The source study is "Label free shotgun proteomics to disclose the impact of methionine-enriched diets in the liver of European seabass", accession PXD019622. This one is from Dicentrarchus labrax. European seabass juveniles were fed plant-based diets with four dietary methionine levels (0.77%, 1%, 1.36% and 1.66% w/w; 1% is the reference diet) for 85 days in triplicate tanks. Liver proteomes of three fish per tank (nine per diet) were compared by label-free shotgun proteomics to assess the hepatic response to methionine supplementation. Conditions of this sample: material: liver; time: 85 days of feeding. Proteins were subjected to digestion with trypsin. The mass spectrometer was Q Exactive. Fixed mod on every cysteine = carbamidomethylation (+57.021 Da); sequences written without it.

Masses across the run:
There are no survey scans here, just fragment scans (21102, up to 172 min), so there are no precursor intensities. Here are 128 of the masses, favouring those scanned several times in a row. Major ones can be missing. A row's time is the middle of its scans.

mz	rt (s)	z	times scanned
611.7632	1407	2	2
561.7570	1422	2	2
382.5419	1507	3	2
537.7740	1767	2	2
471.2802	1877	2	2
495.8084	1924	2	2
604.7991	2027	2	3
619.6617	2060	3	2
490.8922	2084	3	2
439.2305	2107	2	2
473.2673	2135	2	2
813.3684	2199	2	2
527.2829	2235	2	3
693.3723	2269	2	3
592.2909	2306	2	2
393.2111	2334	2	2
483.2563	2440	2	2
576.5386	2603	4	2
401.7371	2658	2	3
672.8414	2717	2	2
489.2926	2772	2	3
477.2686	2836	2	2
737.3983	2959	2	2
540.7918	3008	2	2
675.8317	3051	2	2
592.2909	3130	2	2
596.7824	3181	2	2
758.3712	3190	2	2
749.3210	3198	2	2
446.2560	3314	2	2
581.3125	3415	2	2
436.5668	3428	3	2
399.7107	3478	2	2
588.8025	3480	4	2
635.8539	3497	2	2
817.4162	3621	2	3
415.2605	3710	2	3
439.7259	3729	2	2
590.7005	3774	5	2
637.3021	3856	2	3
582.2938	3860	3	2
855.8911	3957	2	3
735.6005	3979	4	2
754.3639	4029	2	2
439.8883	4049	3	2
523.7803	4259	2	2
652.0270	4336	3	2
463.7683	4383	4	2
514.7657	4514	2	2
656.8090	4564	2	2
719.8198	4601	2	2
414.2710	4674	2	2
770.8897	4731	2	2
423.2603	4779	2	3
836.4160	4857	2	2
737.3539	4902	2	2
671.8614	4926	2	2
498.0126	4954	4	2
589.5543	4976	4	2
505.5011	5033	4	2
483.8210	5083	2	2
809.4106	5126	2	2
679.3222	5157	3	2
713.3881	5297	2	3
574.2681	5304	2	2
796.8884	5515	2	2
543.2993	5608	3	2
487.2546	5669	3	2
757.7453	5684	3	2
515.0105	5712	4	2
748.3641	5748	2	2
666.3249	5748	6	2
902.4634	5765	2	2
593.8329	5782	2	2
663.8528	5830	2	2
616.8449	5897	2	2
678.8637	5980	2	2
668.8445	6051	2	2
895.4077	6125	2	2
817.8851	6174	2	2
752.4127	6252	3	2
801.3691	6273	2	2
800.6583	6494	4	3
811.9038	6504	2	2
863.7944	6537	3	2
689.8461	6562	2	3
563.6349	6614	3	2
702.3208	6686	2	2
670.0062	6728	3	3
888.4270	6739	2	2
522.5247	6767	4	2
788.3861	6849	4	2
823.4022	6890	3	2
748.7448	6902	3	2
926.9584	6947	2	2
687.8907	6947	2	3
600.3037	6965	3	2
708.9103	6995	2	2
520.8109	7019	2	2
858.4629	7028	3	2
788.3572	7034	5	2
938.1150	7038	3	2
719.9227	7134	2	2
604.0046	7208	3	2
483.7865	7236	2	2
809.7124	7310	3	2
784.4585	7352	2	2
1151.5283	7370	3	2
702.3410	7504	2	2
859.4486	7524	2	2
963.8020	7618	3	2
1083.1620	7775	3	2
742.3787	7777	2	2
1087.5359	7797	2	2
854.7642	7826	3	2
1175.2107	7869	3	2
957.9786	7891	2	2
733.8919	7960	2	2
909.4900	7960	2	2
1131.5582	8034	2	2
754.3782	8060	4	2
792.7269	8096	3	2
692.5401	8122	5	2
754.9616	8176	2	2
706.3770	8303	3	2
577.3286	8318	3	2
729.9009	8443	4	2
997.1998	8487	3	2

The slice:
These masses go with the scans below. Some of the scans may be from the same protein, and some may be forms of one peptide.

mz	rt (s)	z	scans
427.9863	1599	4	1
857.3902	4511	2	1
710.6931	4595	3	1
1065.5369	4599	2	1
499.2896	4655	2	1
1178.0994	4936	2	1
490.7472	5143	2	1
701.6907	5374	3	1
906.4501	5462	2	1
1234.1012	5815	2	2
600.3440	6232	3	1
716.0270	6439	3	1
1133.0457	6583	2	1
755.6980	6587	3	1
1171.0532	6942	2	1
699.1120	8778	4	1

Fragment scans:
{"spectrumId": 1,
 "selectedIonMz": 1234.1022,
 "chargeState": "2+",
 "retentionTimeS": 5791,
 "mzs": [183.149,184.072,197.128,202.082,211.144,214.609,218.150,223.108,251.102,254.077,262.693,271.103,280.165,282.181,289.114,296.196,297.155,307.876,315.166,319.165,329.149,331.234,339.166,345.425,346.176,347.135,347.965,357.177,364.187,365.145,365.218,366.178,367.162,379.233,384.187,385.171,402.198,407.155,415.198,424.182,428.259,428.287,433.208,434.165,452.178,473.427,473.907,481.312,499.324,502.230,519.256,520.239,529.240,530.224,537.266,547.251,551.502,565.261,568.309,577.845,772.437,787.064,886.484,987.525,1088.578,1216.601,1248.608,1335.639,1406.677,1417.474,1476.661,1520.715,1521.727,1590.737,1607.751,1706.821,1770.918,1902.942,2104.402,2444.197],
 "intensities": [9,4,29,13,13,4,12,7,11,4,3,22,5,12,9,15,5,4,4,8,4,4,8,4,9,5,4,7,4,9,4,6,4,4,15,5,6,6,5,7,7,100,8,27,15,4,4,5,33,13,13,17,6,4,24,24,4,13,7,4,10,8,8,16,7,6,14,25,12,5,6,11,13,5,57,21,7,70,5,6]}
Shortlist:
  YSNSLPVVSNASCTTNCLAPLAK	99%
Ions assigned: 183.149 = LP-CO internal, 184.072 = SN-H2O internal, 197.128 = PV internal, 202.082 = SN internal, 211.144 = LP internal, 218.150 = y2, 223.108 = a2, 251.102 = b2, 271.103 = SNS-H2O internal, 282.181 = LAP internal, 289.114 = SNS internal, 296.196 = PVV internal, 297.155 = NSL-H2O internal, 315.166 = NSL internal, 331.234 = y3, 347.135 = b3-H2O, 365.145 = b3, 402.198 = SNSL internal, 424.182 = a4, 428.287 = y4, 434.165 = b4-H2O, 452.178 = b4, 499.324 = y5, 537.266 = a5, 547.251 = b5-H2O, 565.261 = b5, 568.309 = PVVSNA internal, 772.437 = y7, 886.484 = y8, 987.525 = y9, 1088.578 = y10, 1248.608 = y11, 1335.639 = y12, 1406.677 = y13, 1520.715 = y14, 1521.727 = y14 isotope, 1590.737 = y15-NH3, 1607.751 = y15, 1706.821 = y16, 1902.942 = y18

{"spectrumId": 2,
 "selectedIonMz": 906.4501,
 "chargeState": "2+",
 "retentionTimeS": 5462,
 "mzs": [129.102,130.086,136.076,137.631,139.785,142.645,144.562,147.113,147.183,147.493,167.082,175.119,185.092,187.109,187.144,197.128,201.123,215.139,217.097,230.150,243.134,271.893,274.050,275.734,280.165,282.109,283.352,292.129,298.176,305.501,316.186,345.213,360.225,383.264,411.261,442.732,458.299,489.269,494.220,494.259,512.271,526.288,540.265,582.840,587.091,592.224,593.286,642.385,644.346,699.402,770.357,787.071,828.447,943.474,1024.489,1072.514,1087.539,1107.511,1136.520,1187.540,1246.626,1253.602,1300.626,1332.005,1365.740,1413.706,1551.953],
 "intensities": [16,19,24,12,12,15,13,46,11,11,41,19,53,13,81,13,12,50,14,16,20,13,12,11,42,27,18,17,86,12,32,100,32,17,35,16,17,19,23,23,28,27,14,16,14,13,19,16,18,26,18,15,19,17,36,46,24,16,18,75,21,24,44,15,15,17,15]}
Shortlist:
  VDPSLLDEDEGPSLPTK	99%
Ions assigned: 129.102 = y1-H2O, 130.086 = y1-NH3, 147.113 = y1, 187.109 = a2, 230.150 = y2-H2O, 280.165 = PSL-H2O internal, 298.176 = PSL internal, 345.213 = y3, 411.261 = PSLL internal, 458.299 = y4, 494.259 = b5-H2O, 512.271 = b5, 526.288 = PSLLD internal, 642.385 = y6, 699.402 = y7, 828.447 = y8, 943.474 = y9, 1072.514 = y10, 1187.540 = y11, 1300.626 = y12, 1413.706 = y13

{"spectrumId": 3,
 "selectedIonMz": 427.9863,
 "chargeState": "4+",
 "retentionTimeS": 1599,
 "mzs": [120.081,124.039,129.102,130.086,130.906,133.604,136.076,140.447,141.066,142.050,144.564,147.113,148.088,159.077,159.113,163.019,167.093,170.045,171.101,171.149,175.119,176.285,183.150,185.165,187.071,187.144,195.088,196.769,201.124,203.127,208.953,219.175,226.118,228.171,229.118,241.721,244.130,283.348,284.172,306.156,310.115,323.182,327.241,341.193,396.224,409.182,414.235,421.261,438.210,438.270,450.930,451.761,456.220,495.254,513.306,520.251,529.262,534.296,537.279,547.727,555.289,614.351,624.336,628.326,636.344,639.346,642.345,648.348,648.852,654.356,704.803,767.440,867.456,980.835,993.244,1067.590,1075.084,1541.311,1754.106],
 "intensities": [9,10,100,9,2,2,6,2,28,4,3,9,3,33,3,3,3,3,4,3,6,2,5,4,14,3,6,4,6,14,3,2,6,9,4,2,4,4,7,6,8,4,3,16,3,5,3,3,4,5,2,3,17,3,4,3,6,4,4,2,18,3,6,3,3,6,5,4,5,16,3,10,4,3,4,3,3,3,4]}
Shortlist:
  GEVKVEGDKLVVDGHK	99%
Ions assigned: 129.102 = y1-H2O, 130.086 = y1-NH3, 147.113 = y1, 159.077 = a2, 171.101 = y3 2+, 187.071 = b2, 284.172 = y2, 310.115 = DGH internal, 323.182 = y3-H2O, 327.241 = VKV internal, 341.193 = y3, 396.224 = b4-H2O, 409.182 = VDGH internal, 414.235 = b4, 438.210 = y4-H2O, 456.220 = y4, 513.306 = b5, 534.296 = y10 2+, 537.279 = y5-H2O, 555.289 = y5, 614.351 = a6, 624.336 = b6-H2O, 636.344 = y6-H2O, 639.346 = y12-H2O 2+, 642.345 = b6, 648.348 = y12 2+, 648.852 = y12 2+ isotope, 654.356 = y6, 767.440 = y7, 1067.590 = y10

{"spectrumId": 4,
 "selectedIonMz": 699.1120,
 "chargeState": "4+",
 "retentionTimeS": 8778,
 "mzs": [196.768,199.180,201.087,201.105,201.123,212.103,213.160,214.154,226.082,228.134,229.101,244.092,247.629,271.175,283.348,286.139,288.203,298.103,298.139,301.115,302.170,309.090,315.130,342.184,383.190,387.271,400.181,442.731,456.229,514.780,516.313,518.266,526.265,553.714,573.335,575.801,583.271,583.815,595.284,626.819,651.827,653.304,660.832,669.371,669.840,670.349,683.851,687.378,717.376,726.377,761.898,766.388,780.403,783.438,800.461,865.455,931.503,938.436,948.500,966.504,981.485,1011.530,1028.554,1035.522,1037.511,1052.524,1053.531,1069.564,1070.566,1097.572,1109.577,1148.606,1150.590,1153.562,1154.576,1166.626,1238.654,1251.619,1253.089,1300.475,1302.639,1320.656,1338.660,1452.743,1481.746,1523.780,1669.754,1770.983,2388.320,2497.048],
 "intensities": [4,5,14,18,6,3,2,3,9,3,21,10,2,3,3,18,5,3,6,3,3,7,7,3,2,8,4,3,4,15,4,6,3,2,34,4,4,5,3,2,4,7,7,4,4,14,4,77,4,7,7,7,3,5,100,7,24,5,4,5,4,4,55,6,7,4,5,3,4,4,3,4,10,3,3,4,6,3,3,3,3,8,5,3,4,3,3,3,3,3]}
Shortlist:
  LGDPAEFAHLVTSLAENPMINGEVIR	99%
Ions assigned: 201.087 = AE internal, 201.105 = PM-CO internal, 201.123 = VT internal, 212.103 = NP internal, 213.160 = LV internal, 226.082 = EN-H2O internal, 228.134 = IN internal, 229.101 = PM internal, 244.092 = EN internal, 271.175 = y2-NH3, 286.139 = b3, 288.203 = y2, 298.139 = PAE internal, 301.115 = NGE internal, 302.170 = TSL internal, 315.130 = AEN internal, 342.184 = PMI internal, 383.190 = b4, 387.271 = y3, 400.181 = NGEV internal, 456.229 = NPMI internal, 514.780 = y9 2+, 516.313 = y4, 526.265 = b10 2+, 573.335 = y5, 575.801 = b11 2+, 583.271 = b6, 653.304 = PAEFAH internal, 660.832 = b13-H2O 2+, 669.371 = y6-H2O, 669.840 = b13 2+, 670.349 = y6-NH3, 687.378 = y6, 717.376 = b14-H2O 2+, 726.377 = b14 2+, 761.898 = b15 2+, 783.438 = y7-NH3, 800.461 = y7, 931.503 = y8, 938.436 = b9, 1011.530 = y9-NH3, 1028.554 = y9, 1097.572 = y20-NH3 2+, 1150.590 = b11, 1320.656 = b13-H2O, 1338.660 = b13

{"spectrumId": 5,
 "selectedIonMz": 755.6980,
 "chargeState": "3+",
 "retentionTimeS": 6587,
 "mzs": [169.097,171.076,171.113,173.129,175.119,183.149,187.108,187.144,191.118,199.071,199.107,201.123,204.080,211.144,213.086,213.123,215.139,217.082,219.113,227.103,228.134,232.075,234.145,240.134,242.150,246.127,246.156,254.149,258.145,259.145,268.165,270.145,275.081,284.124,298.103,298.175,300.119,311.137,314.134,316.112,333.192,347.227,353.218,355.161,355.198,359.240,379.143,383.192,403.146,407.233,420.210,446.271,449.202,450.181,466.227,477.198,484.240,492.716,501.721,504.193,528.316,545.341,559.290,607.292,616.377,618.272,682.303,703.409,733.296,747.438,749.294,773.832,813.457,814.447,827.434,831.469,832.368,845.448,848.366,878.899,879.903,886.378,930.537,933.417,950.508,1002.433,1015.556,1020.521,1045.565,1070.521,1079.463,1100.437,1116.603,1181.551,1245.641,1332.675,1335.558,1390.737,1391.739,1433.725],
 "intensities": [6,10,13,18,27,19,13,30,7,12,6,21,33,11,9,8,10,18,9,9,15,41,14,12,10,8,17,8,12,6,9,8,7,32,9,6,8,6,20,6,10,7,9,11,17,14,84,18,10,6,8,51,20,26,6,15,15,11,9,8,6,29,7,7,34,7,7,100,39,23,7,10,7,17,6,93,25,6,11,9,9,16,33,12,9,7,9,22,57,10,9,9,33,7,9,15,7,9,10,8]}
Shortlist:
  CAFAPADVTSEADVQSAVSLAR	99%
Ions assigned: 169.097 = AP internal, 171.113 = AV internal, 173.129 = VT-CO internal, 175.119 = y1, 187.108 = VS internal, 191.118 = AF-CO internal, 199.071 = SE-H2O internal, 201.123 = VT internal, 204.080 = a2, 217.082 = SE internal, 219.113 = AF internal, 228.134 = VQ internal, 232.075 = b2, 240.134 = APA internal, 246.156 = y2, 258.145 = SAV internal, 284.124 = PAD internal, 298.103 = EAD-H2O internal, 316.112 = EAD internal, 355.161 = APAD internal, 359.240 = y3, 379.143 = b3, 383.192 = PADV internal, 403.146 = SEAD internal, 407.233 = y8-H2O 2+, 446.271 = y4, 450.181 = b4, 484.240 = PADVT internal, 528.316 = y5-NH3, 545.341 = y5, 616.377 = y6, 618.272 = b6, 703.409 = y7, 733.296 = b7, 813.457 = y8-H2O, 814.447 = y8-NH3, 831.469 = y8, 832.368 = b8, 930.537 = y9, 933.417 = b9, 1002.433 = b10-H2O, 1045.565 = y10, 1116.603 = y11, 1245.641 = y12, 1332.675 = y13, 1335.558 = b13, 1433.725 = y14

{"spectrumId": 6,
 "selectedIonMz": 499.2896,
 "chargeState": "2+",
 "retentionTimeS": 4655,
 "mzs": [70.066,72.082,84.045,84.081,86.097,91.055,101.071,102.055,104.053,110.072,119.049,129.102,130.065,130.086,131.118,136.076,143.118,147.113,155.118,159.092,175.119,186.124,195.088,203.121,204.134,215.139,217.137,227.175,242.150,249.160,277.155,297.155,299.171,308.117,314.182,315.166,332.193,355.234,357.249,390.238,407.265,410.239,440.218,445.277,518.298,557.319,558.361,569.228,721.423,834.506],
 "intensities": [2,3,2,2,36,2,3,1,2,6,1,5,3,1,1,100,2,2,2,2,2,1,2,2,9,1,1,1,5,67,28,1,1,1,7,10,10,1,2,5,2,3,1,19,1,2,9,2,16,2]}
Shortlist:
  YLYILQGK	99%
Ions assigned: 84.045 = Imm-Q-NH3, 84.081 = Imm-K-NH3, 86.097 = Imm-L/I, 101.071 = Imm-Q, 129.102 = y1-H2O, 130.086 = y1-NH3, 136.076 = Imm-Y, 147.113 = y1, 186.124 = y2-H2O, 204.134 = y2, 227.175 = IL internal, 242.150 = LQ internal, 249.160 = a2, 277.155 = b2, 299.171 = LQG internal, 314.182 = y3-H2O, 315.166 = y3-NH3, 332.193 = y3, 355.234 = ILQ internal, 390.238 = LYI internal, 440.218 = b3, 445.277 = y4, 518.298 = YILQ internal, 558.361 = y5, 721.423 = y6, 834.506 = y7

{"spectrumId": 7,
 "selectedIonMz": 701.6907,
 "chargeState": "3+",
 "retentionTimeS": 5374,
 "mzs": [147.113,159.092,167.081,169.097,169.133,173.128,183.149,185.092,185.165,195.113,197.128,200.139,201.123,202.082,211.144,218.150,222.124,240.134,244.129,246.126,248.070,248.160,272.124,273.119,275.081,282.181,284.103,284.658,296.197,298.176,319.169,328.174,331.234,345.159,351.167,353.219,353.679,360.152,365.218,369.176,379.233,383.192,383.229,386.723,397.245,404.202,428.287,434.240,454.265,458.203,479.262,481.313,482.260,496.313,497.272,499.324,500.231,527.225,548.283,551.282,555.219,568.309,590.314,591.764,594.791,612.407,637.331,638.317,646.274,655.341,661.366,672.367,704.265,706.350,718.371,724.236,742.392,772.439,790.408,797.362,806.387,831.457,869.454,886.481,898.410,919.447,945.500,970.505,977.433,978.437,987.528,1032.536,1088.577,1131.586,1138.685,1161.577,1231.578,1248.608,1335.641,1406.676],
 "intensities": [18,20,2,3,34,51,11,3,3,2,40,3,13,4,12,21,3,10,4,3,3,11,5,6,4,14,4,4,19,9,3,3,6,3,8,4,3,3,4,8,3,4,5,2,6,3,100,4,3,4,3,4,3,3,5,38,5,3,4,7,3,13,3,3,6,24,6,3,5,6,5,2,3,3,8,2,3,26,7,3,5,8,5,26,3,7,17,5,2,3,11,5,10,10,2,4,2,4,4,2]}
Relative to scan 1, this peptide measures about 364.14 Da lighter. Recurring here: that scan's y5, y7, y8, y9, y10, y11, y12 and y13. Moved by the same mass: scan 1's b5 to 201.123 (b2 here).
Shortlist:
  SLPVVSNASCTTNCLAPLAK	99%
Ions assigned: 147.113 = y1, 169.097 = AP internal, 169.133 = PV-CO internal, 173.128 = a2, 183.149 = LP-CO internal, 197.128 = PV internal, 200.139 = y2-H2O, 201.123 = b2, 202.082 = SN internal, 211.144 = LP internal, 218.150 = y2, 248.070 = SC internal, 273.119 = SNA internal, 275.081 = NC internal, 282.181 = LAP internal, 296.197 = PVV internal, 298.176 = b3, 331.234 = y3, 345.159 = CLA internal, 353.219 = APLA internal, 360.152 = SNAS internal, 379.233 = b4-H2O, 383.229 = PVVS internal, 386.723 = y7 2+, 397.245 = b4, 428.287 = y4, 496.313 = b5, 497.272 = PVVSN internal, 499.324 = y5, 568.309 = PVVSNA internal, 612.407 = y6, 772.439 = y7, 869.454 = y8-NH3, 886.481 = y8, 970.505 = y9-NH3, 987.528 = y9, 1088.577 = y10, 1231.578 = y11-NH3, 1248.608 = y11, 1335.641 = y12, 1406.676 = y13

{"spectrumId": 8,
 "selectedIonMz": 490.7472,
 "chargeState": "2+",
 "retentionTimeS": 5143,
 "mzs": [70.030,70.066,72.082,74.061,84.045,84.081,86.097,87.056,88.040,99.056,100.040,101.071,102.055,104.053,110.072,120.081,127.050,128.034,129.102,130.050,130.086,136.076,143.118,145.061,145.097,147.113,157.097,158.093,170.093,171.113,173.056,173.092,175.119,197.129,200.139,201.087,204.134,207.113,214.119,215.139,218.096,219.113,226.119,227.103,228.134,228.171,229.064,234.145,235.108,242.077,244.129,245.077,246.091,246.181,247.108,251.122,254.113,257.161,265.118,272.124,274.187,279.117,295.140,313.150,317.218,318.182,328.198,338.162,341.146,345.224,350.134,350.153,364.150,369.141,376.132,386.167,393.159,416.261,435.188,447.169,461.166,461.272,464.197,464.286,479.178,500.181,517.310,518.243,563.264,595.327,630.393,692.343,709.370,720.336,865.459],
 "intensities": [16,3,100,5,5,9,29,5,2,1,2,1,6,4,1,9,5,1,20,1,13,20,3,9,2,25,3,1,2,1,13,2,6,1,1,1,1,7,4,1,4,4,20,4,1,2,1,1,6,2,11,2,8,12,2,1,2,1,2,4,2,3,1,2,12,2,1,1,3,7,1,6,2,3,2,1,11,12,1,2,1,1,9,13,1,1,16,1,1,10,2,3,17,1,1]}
Shortlist:
  N(deam)GVNMFAVK	99%
Ions assigned: 72.082 = Imm-V, 84.081 = Imm-K-NH3, 87.056 = Imm-N, 88.040 = a1, 104.053 = Imm-M, 120.081 = Imm-F, 129.102 = y1-H2O, 130.086 = y1-NH3, 143.118 = AV-CO internal, 145.061 = a2, 147.113 = y1, 157.097 = GV internal, 171.113 = AV internal, 173.056 = b2, 214.119 = VN internal, 218.096 = NM-CO internal, 219.113 = FA internal, 228.171 = y2-H2O, 244.129 = a3, 246.091 = NM internal, 246.181 = y2, 251.122 = MF-CO internal, 254.113 = b3-H2O, 272.124 = b3, 279.117 = MF internal, 317.218 = y3, 318.182 = FAV internal, 350.153 = MFA internal, 369.141 = b4-NH3, 386.167 = b4, 393.159 = NMF internal, 464.197 = NMFA internal, 464.286 = y4, 500.181 = b5-NH3, 595.327 = y5, 692.343 = y6-NH3, 709.370 = y6, 865.459 = y8

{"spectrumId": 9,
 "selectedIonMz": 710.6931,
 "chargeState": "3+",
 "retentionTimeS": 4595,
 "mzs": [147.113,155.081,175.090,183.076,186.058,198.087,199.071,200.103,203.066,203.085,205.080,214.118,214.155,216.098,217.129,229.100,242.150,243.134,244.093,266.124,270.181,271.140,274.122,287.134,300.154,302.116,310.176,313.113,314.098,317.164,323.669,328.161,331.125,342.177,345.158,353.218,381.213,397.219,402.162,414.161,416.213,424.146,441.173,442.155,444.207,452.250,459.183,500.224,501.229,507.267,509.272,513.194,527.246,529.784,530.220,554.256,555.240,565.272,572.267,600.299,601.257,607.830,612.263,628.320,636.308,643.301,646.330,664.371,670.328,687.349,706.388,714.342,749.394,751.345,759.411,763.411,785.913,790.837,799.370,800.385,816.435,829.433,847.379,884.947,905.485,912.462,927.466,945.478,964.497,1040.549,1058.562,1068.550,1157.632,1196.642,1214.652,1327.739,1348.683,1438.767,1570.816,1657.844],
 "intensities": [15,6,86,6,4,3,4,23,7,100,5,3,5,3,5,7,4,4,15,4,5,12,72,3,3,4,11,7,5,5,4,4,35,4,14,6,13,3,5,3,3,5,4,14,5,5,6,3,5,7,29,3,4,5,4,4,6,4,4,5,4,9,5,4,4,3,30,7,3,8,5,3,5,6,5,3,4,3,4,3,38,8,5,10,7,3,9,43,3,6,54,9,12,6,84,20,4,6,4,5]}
Shortlist:
  AMAAQSDQIGVIEGLHGAAYK	99%
Ions assigned: 147.113 = y1, 175.090 = a2, 198.087 = QS-H2O internal, 200.103 = AQ internal, 203.066 = SD internal, 203.085 = b2, 214.155 = QI-CO internal, 216.098 = QS internal, 242.150 = QI internal, 243.134 = IE internal, 244.093 = DQ internal, 266.124 = HGA internal, 270.181 = IGV internal, 271.140 = AAQ internal, 274.122 = b3, 287.134 = AQS internal, 300.154 = IEG internal, 310.176 = y2, 313.113 = QSD-H2O internal, 317.164 = a4, 323.669 = y6 2+, 331.125 = QSD internal, 345.158 = b4, 381.213 = y3, 402.162 = AQSD internal, 444.207 = SDQI internal, 452.250 = y4, 459.183 = QSDQ internal, 509.272 = y5, 529.784 = y10 2+, 607.830 = y12 2+, 646.330 = y6, 664.371 = y13 2+, 759.411 = y7, 785.913 = y15 2+, 816.435 = y8, 829.433 = y16 2+, 884.947 = y17-NH3 2+, 927.466 = y9-H2O, 945.478 = y9, 964.497 = y19 2+, 1040.549 = y10-H2O, 1058.562 = y10, 1157.632 = y11, 1196.642 = y12-H2O, 1214.652 = y12, 1327.739 = y13, 1438.767 = y14-NH3, 1570.816 = y15, 1657.844 = y16

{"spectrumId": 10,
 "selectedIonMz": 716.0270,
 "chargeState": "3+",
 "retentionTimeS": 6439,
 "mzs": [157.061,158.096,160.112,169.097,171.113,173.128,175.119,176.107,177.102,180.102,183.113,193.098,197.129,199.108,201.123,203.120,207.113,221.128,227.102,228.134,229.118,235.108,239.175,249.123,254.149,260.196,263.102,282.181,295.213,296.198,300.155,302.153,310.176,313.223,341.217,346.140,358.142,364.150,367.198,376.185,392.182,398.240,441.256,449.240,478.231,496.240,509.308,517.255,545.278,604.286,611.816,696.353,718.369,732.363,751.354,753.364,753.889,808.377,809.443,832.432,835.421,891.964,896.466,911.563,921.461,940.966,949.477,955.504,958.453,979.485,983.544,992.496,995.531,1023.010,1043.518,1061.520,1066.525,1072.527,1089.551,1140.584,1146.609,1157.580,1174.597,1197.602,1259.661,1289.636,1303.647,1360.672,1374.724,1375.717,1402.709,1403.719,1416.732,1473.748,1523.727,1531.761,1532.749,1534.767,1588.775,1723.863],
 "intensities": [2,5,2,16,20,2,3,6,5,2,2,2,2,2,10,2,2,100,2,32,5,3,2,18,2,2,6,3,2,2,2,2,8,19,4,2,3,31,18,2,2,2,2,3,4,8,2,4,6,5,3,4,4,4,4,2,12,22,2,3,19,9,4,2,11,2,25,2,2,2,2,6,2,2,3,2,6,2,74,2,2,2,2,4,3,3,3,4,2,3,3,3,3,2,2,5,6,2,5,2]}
Shortlist:
  TFDLYANVRPCISIEGYK	99%
Ions assigned: 173.128 = IS-CO internal, 183.113 = IS-H2O internal, 201.123 = IS internal, 207.113 = YA-CO internal, 221.128 = a2, 229.118 = DL internal, 235.108 = YA internal, 249.123 = b2, 263.102 = FD internal, 300.155 = IEG internal, 310.176 = y2, 346.140 = b3-H2O, 364.150 = b3, 367.198 = y3, 376.185 = FDL internal, 392.182 = DLY internal, 441.256 = ANVR internal, 478.231 = y4-H2O, 496.240 = y4, 611.816 = y10 2+, 696.353 = y6, 718.369 = y12 2+, 753.889 = y13 2+, 809.443 = y7, 835.421 = y14 2+, 891.964 = y15 2+, 940.966 = y16-NH3 2+, 949.477 = y16 2+, 1023.010 = y17 2+, 1066.525 = y9
Another precursor seems to contribute: AVGIPAIGFSPMNR/2 at m/z 715.38, with 171.113 = b2, 175.119 = y1, 228.134 = b3, 341.217 = b4, 509.308 = b6, 517.255 = y4, 604.286 = y5, 751.354 = y6, 808.377 = y7, 921.461 = y8, 992.496 = y9, 1089.551 = y10, 1259.661 = y12

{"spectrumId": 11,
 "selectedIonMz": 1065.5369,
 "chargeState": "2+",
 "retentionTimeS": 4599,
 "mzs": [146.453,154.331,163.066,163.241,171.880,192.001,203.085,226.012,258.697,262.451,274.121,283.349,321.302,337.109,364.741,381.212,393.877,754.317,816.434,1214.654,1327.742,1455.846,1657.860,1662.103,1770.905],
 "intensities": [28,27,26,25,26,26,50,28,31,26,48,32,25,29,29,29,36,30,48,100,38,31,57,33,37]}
Same neutral mass as scan 9, at another charge and at about the same time. Shared peaks include scan 9's b2, b3, y3, y8, y12, y13 and y16.
Shortlist:
  AMAAQSDQIGVIEGLHGAAYK	90%
Ions assigned: 203.085 = b2, 274.121 = b3, 381.212 = y3, 816.434 = y8, 1214.654 = y12, 1327.742 = y13, 1657.860 = y16

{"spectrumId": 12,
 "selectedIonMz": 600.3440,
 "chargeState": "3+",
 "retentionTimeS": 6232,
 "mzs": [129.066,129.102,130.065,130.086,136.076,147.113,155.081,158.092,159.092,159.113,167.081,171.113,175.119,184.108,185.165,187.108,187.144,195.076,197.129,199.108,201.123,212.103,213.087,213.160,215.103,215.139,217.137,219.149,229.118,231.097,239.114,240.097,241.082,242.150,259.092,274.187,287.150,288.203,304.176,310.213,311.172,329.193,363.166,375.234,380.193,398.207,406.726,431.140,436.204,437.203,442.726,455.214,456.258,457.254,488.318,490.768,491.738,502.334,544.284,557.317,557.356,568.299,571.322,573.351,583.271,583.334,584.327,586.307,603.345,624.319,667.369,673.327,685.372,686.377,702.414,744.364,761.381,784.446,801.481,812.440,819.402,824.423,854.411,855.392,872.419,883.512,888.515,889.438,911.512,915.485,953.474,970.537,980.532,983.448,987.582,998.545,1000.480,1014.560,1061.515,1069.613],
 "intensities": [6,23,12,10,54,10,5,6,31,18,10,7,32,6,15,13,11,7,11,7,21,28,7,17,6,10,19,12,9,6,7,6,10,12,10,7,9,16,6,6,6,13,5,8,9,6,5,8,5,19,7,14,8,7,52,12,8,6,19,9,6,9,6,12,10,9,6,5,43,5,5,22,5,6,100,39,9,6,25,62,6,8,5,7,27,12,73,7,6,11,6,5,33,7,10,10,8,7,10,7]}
Shortlist:
  FRVPTPNVSVVDLTVR	99%
Ions assigned: 158.092 = y1-NH3, 175.119 = y1, 274.187 = y2, 287.150 = b2-NH3, 304.176 = b2, 311.172 = PNV internal, 375.234 = y3, 398.207 = b7-NH3 2+, 406.726 = b7 2+, 456.258 = b8 2+, 488.318 = y4, 490.768 = b9-H2O 2+, 583.334 = b5-H2O, 603.345 = y5, 702.414 = y6, 784.446 = a7, 801.481 = y7, 812.440 = b7, 883.512 = a8, 888.515 = y8, 911.512 = b8, 980.532 = b9-H2O, 987.582 = y9, 998.545 = b9

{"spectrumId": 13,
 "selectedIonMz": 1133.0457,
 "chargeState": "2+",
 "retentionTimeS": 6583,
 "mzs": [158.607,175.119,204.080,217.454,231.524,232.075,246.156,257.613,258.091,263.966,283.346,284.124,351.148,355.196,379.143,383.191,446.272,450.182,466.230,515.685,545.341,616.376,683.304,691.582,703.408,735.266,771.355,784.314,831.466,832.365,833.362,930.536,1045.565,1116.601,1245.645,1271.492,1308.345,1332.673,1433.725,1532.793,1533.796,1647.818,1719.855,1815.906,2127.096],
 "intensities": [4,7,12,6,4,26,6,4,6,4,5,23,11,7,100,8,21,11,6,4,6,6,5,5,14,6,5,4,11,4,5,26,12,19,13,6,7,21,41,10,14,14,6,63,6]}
Same neutral mass as scan 5, at another charge and at about the same time. The peaks in common include that scan's y7, y8, y9, y10, y11, y12, y13 and y14.
Shortlist:
  CAFAPADVTSEADVQSAVSLAR	99%
Ions assigned: 175.119 = y1, 204.080 = a2, 232.075 = b2, 246.156 = y2, 284.124 = PAD internal, 351.148 = a3, 379.143 = b3, 383.191 = PADV internal, 446.272 = y4, 450.182 = b4, 545.341 = y5, 616.376 = y6, 703.408 = y7, 831.466 = y8, 832.365 = b8, 930.536 = y9, 1045.565 = y10, 1116.601 = y11, 1245.645 = y12, 1332.673 = y13, 1433.725 = y14, 1532.793 = y15, 1533.796 = y15 isotope, 1647.818 = y16, 1815.906 = y18

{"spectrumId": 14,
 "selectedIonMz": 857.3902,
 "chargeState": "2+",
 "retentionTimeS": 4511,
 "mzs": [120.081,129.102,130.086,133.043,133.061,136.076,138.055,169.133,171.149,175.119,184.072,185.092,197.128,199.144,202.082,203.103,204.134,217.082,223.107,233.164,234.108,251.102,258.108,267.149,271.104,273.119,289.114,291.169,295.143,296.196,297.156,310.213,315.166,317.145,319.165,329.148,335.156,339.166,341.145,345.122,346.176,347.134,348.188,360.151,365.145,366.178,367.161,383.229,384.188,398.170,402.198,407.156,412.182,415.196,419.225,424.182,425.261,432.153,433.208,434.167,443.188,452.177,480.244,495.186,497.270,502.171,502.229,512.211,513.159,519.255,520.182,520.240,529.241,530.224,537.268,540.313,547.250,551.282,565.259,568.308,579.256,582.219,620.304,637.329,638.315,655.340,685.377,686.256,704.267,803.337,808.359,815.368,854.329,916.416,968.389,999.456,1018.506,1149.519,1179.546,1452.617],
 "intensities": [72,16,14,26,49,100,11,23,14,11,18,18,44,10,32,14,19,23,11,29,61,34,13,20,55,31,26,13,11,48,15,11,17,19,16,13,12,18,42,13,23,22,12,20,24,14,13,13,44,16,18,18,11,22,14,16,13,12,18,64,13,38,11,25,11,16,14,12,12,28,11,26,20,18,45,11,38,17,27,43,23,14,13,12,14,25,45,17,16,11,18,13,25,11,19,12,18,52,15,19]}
Relative to scan 1, this peptide measures about 753.42 Da lighter. The peaks in common include scan 1's b2, b3, b4 and b5. Shifted by that mass: that scan's y8 to 133.061 (y1 here), y9 to 234.108 (y2 here), y10 to 335.156 (y3 here), y11 to 495.186 (y4 here), y12 to 582.219 (y5 here).
Shortlist:
  YSNSLPVVSNASCTTN	99%
Ions assigned: 133.043 = Imm-C(cam), 133.061 = y1, 136.076 = Imm-Y, 217.082 = y2-NH3, 223.107 = a2, 234.108 = y2, 251.102 = b2, 271.104 = SNS-H2O internal, 273.119 = SNA internal, 289.114 = SNS internal, 296.196 = PVV internal, 297.156 = NSL-H2O internal, 310.213 = LPV internal, 315.166 = NSL internal, 317.145 = y3-H2O, 335.156 = y3, 347.134 = b3-H2O, 360.151 = SNAS internal, 365.145 = b3, 383.229 = PVVS internal, 402.198 = SNSL internal, 424.182 = a4, 434.167 = b4-H2O, 452.177 = b4, 495.186 = y4, 497.270 = PVVSN internal, 537.268 = a5, 547.250 = b5-H2O, 565.259 = b5, 568.308 = PVVSNA internal, 582.219 = y5, 854.329 = y8, 1149.519 = y11

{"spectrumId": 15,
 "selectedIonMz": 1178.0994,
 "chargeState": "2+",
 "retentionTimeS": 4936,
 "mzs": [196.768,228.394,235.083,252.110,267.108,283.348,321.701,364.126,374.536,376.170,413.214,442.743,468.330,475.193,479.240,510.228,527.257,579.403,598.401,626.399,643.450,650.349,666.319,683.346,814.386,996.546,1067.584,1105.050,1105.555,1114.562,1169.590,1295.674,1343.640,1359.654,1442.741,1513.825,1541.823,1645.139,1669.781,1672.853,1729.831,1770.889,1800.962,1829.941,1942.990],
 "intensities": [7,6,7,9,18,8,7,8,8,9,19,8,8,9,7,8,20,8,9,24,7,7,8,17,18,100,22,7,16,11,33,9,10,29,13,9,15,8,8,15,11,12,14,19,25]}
Shortlist:
  RVVISAPSADAPMFVMGVNHEK	99%
Ions assigned: 252.110 = NH internal, 267.108 = HE internal, 376.170 = PMF internal, 413.214 = y3, 468.330 = b4, 510.228 = y4-NH3, 527.257 = y4, 598.401 = a6, 626.399 = b6, 666.319 = y6-NH3, 683.346 = y6, 814.386 = y7, 996.546 = b10, 1067.584 = b11, 1105.050 = b21 2+, 1105.555 = b21 2+ isotope, 1169.590 = precursor-NH3 2+, 1295.674 = b13, 1359.654 = y12, 1442.741 = b14, 1513.825 = a15, 1541.823 = b15, 1672.853 = b16, 1942.990 = b19

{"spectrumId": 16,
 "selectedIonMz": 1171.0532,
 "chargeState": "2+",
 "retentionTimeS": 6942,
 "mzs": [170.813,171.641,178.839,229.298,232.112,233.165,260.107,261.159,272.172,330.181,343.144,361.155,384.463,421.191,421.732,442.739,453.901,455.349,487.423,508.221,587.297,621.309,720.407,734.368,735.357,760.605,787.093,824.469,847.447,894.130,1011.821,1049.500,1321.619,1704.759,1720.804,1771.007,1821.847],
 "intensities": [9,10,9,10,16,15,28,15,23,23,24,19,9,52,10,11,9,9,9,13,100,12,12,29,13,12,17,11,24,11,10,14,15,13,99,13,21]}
Shortlist:
  FICVTPTNSGNTSDLFPMSPR	99%
Ions assigned: 232.112 = CV-CO internal, 233.165 = a2, 260.107 = CV internal, 261.159 = b2, 272.172 = y2, 343.144 = CVT-H2O internal, 361.155 = CVT internal, 421.191 = b3, 587.297 = y5, 621.309 = b5, 734.368 = y6, 847.447 = y7, 1049.500 = y9, 1321.619 = y12, 1720.804 = y16, 1821.847 = y17

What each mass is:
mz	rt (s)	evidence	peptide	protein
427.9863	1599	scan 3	GEVKVEGDKLVVDGHK	Glyceraldehyde-3-phosphate dehydrogenase (A0A8C4DCF7)
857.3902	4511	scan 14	YSNSLPVVSNASCTTN	Glyceraldehyde-3-phosphate dehydrogenase (A0A8C4DCF7)
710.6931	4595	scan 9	AMAAQSDQIGVIEGLHGAAYK	uqcrc2b
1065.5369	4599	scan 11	AMAAQSDQIGVIEGLHGAAYK	uqcrc2b
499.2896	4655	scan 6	YLYILQGK	GLUT-2
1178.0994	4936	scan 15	RVVISAPSADAPMFVMGVNHEK	Glyceraldehyde-3-phosphate dehydrogenase (A0A8C4DCF7)
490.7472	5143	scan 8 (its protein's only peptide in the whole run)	N(deam)GVNMFAVK	C1q domain-containing protein (A0A8C4E9R9) (rests on one peptide)
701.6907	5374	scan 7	SLPVVSNASCTTNCLAPLAK	Glyceraldehyde-3-phosphate dehydrogenase (A0A8C4DCF7)
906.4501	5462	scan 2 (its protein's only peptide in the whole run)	VDPSLLDEDEGPSLPTK	Protein RER1 (A0A8C4GJY3) (rests on one peptide)
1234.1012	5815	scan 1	YSNSLPVVSNASCTTNCLAPLAK	Glyceraldehyde-3-phosphate dehydrogenase (A0A8C4DCF7)
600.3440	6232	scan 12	FRVPTPNVSVVDLTVR	Glyceraldehyde-3-phosphate dehydrogenase (A0A8C4DCF7)
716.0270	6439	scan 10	TFDLYANVRPCISIEGYK	Isocitrate dehydrogenase [NAD] subunit, mitochondrial (A0A8P4KI03)
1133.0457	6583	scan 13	CAFAPADVTSEADVQSAVSLAR	3-hydroxyacyl-CoA dehydrogenase type-2 (A0A8P4GI44)
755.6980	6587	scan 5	CAFAPADVTSEADVQSAVSLAR	3-hydroxyacyl-CoA dehydrogenase type-2 (A0A8P4GI44)
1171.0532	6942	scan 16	FICVTPTNSGNTSDLFPMSPR	stat3
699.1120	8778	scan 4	LGDPAEFAHLVTSLAENPMINGEVIR	3-hydroxyacyl-CoA dehydrogenase type-2 (A0A8P4GI44)

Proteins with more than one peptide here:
- Scans 1, 3, 7, 12, 14 and 15: 6 peptides of Glyceraldehyde-3-phosphate dehydrogenase (A0A8C4DCF7). These scans cover residues 87-102, 147-191 and 262-277 of its 364 residues.
- Scans 4, 5 and 13: 2 peptides of 3-hydroxyacyl-CoA dehydrogenase type-2 (A0A8P4GI44). These scans cover residues 76-97 and 245-270 of its 279 residues.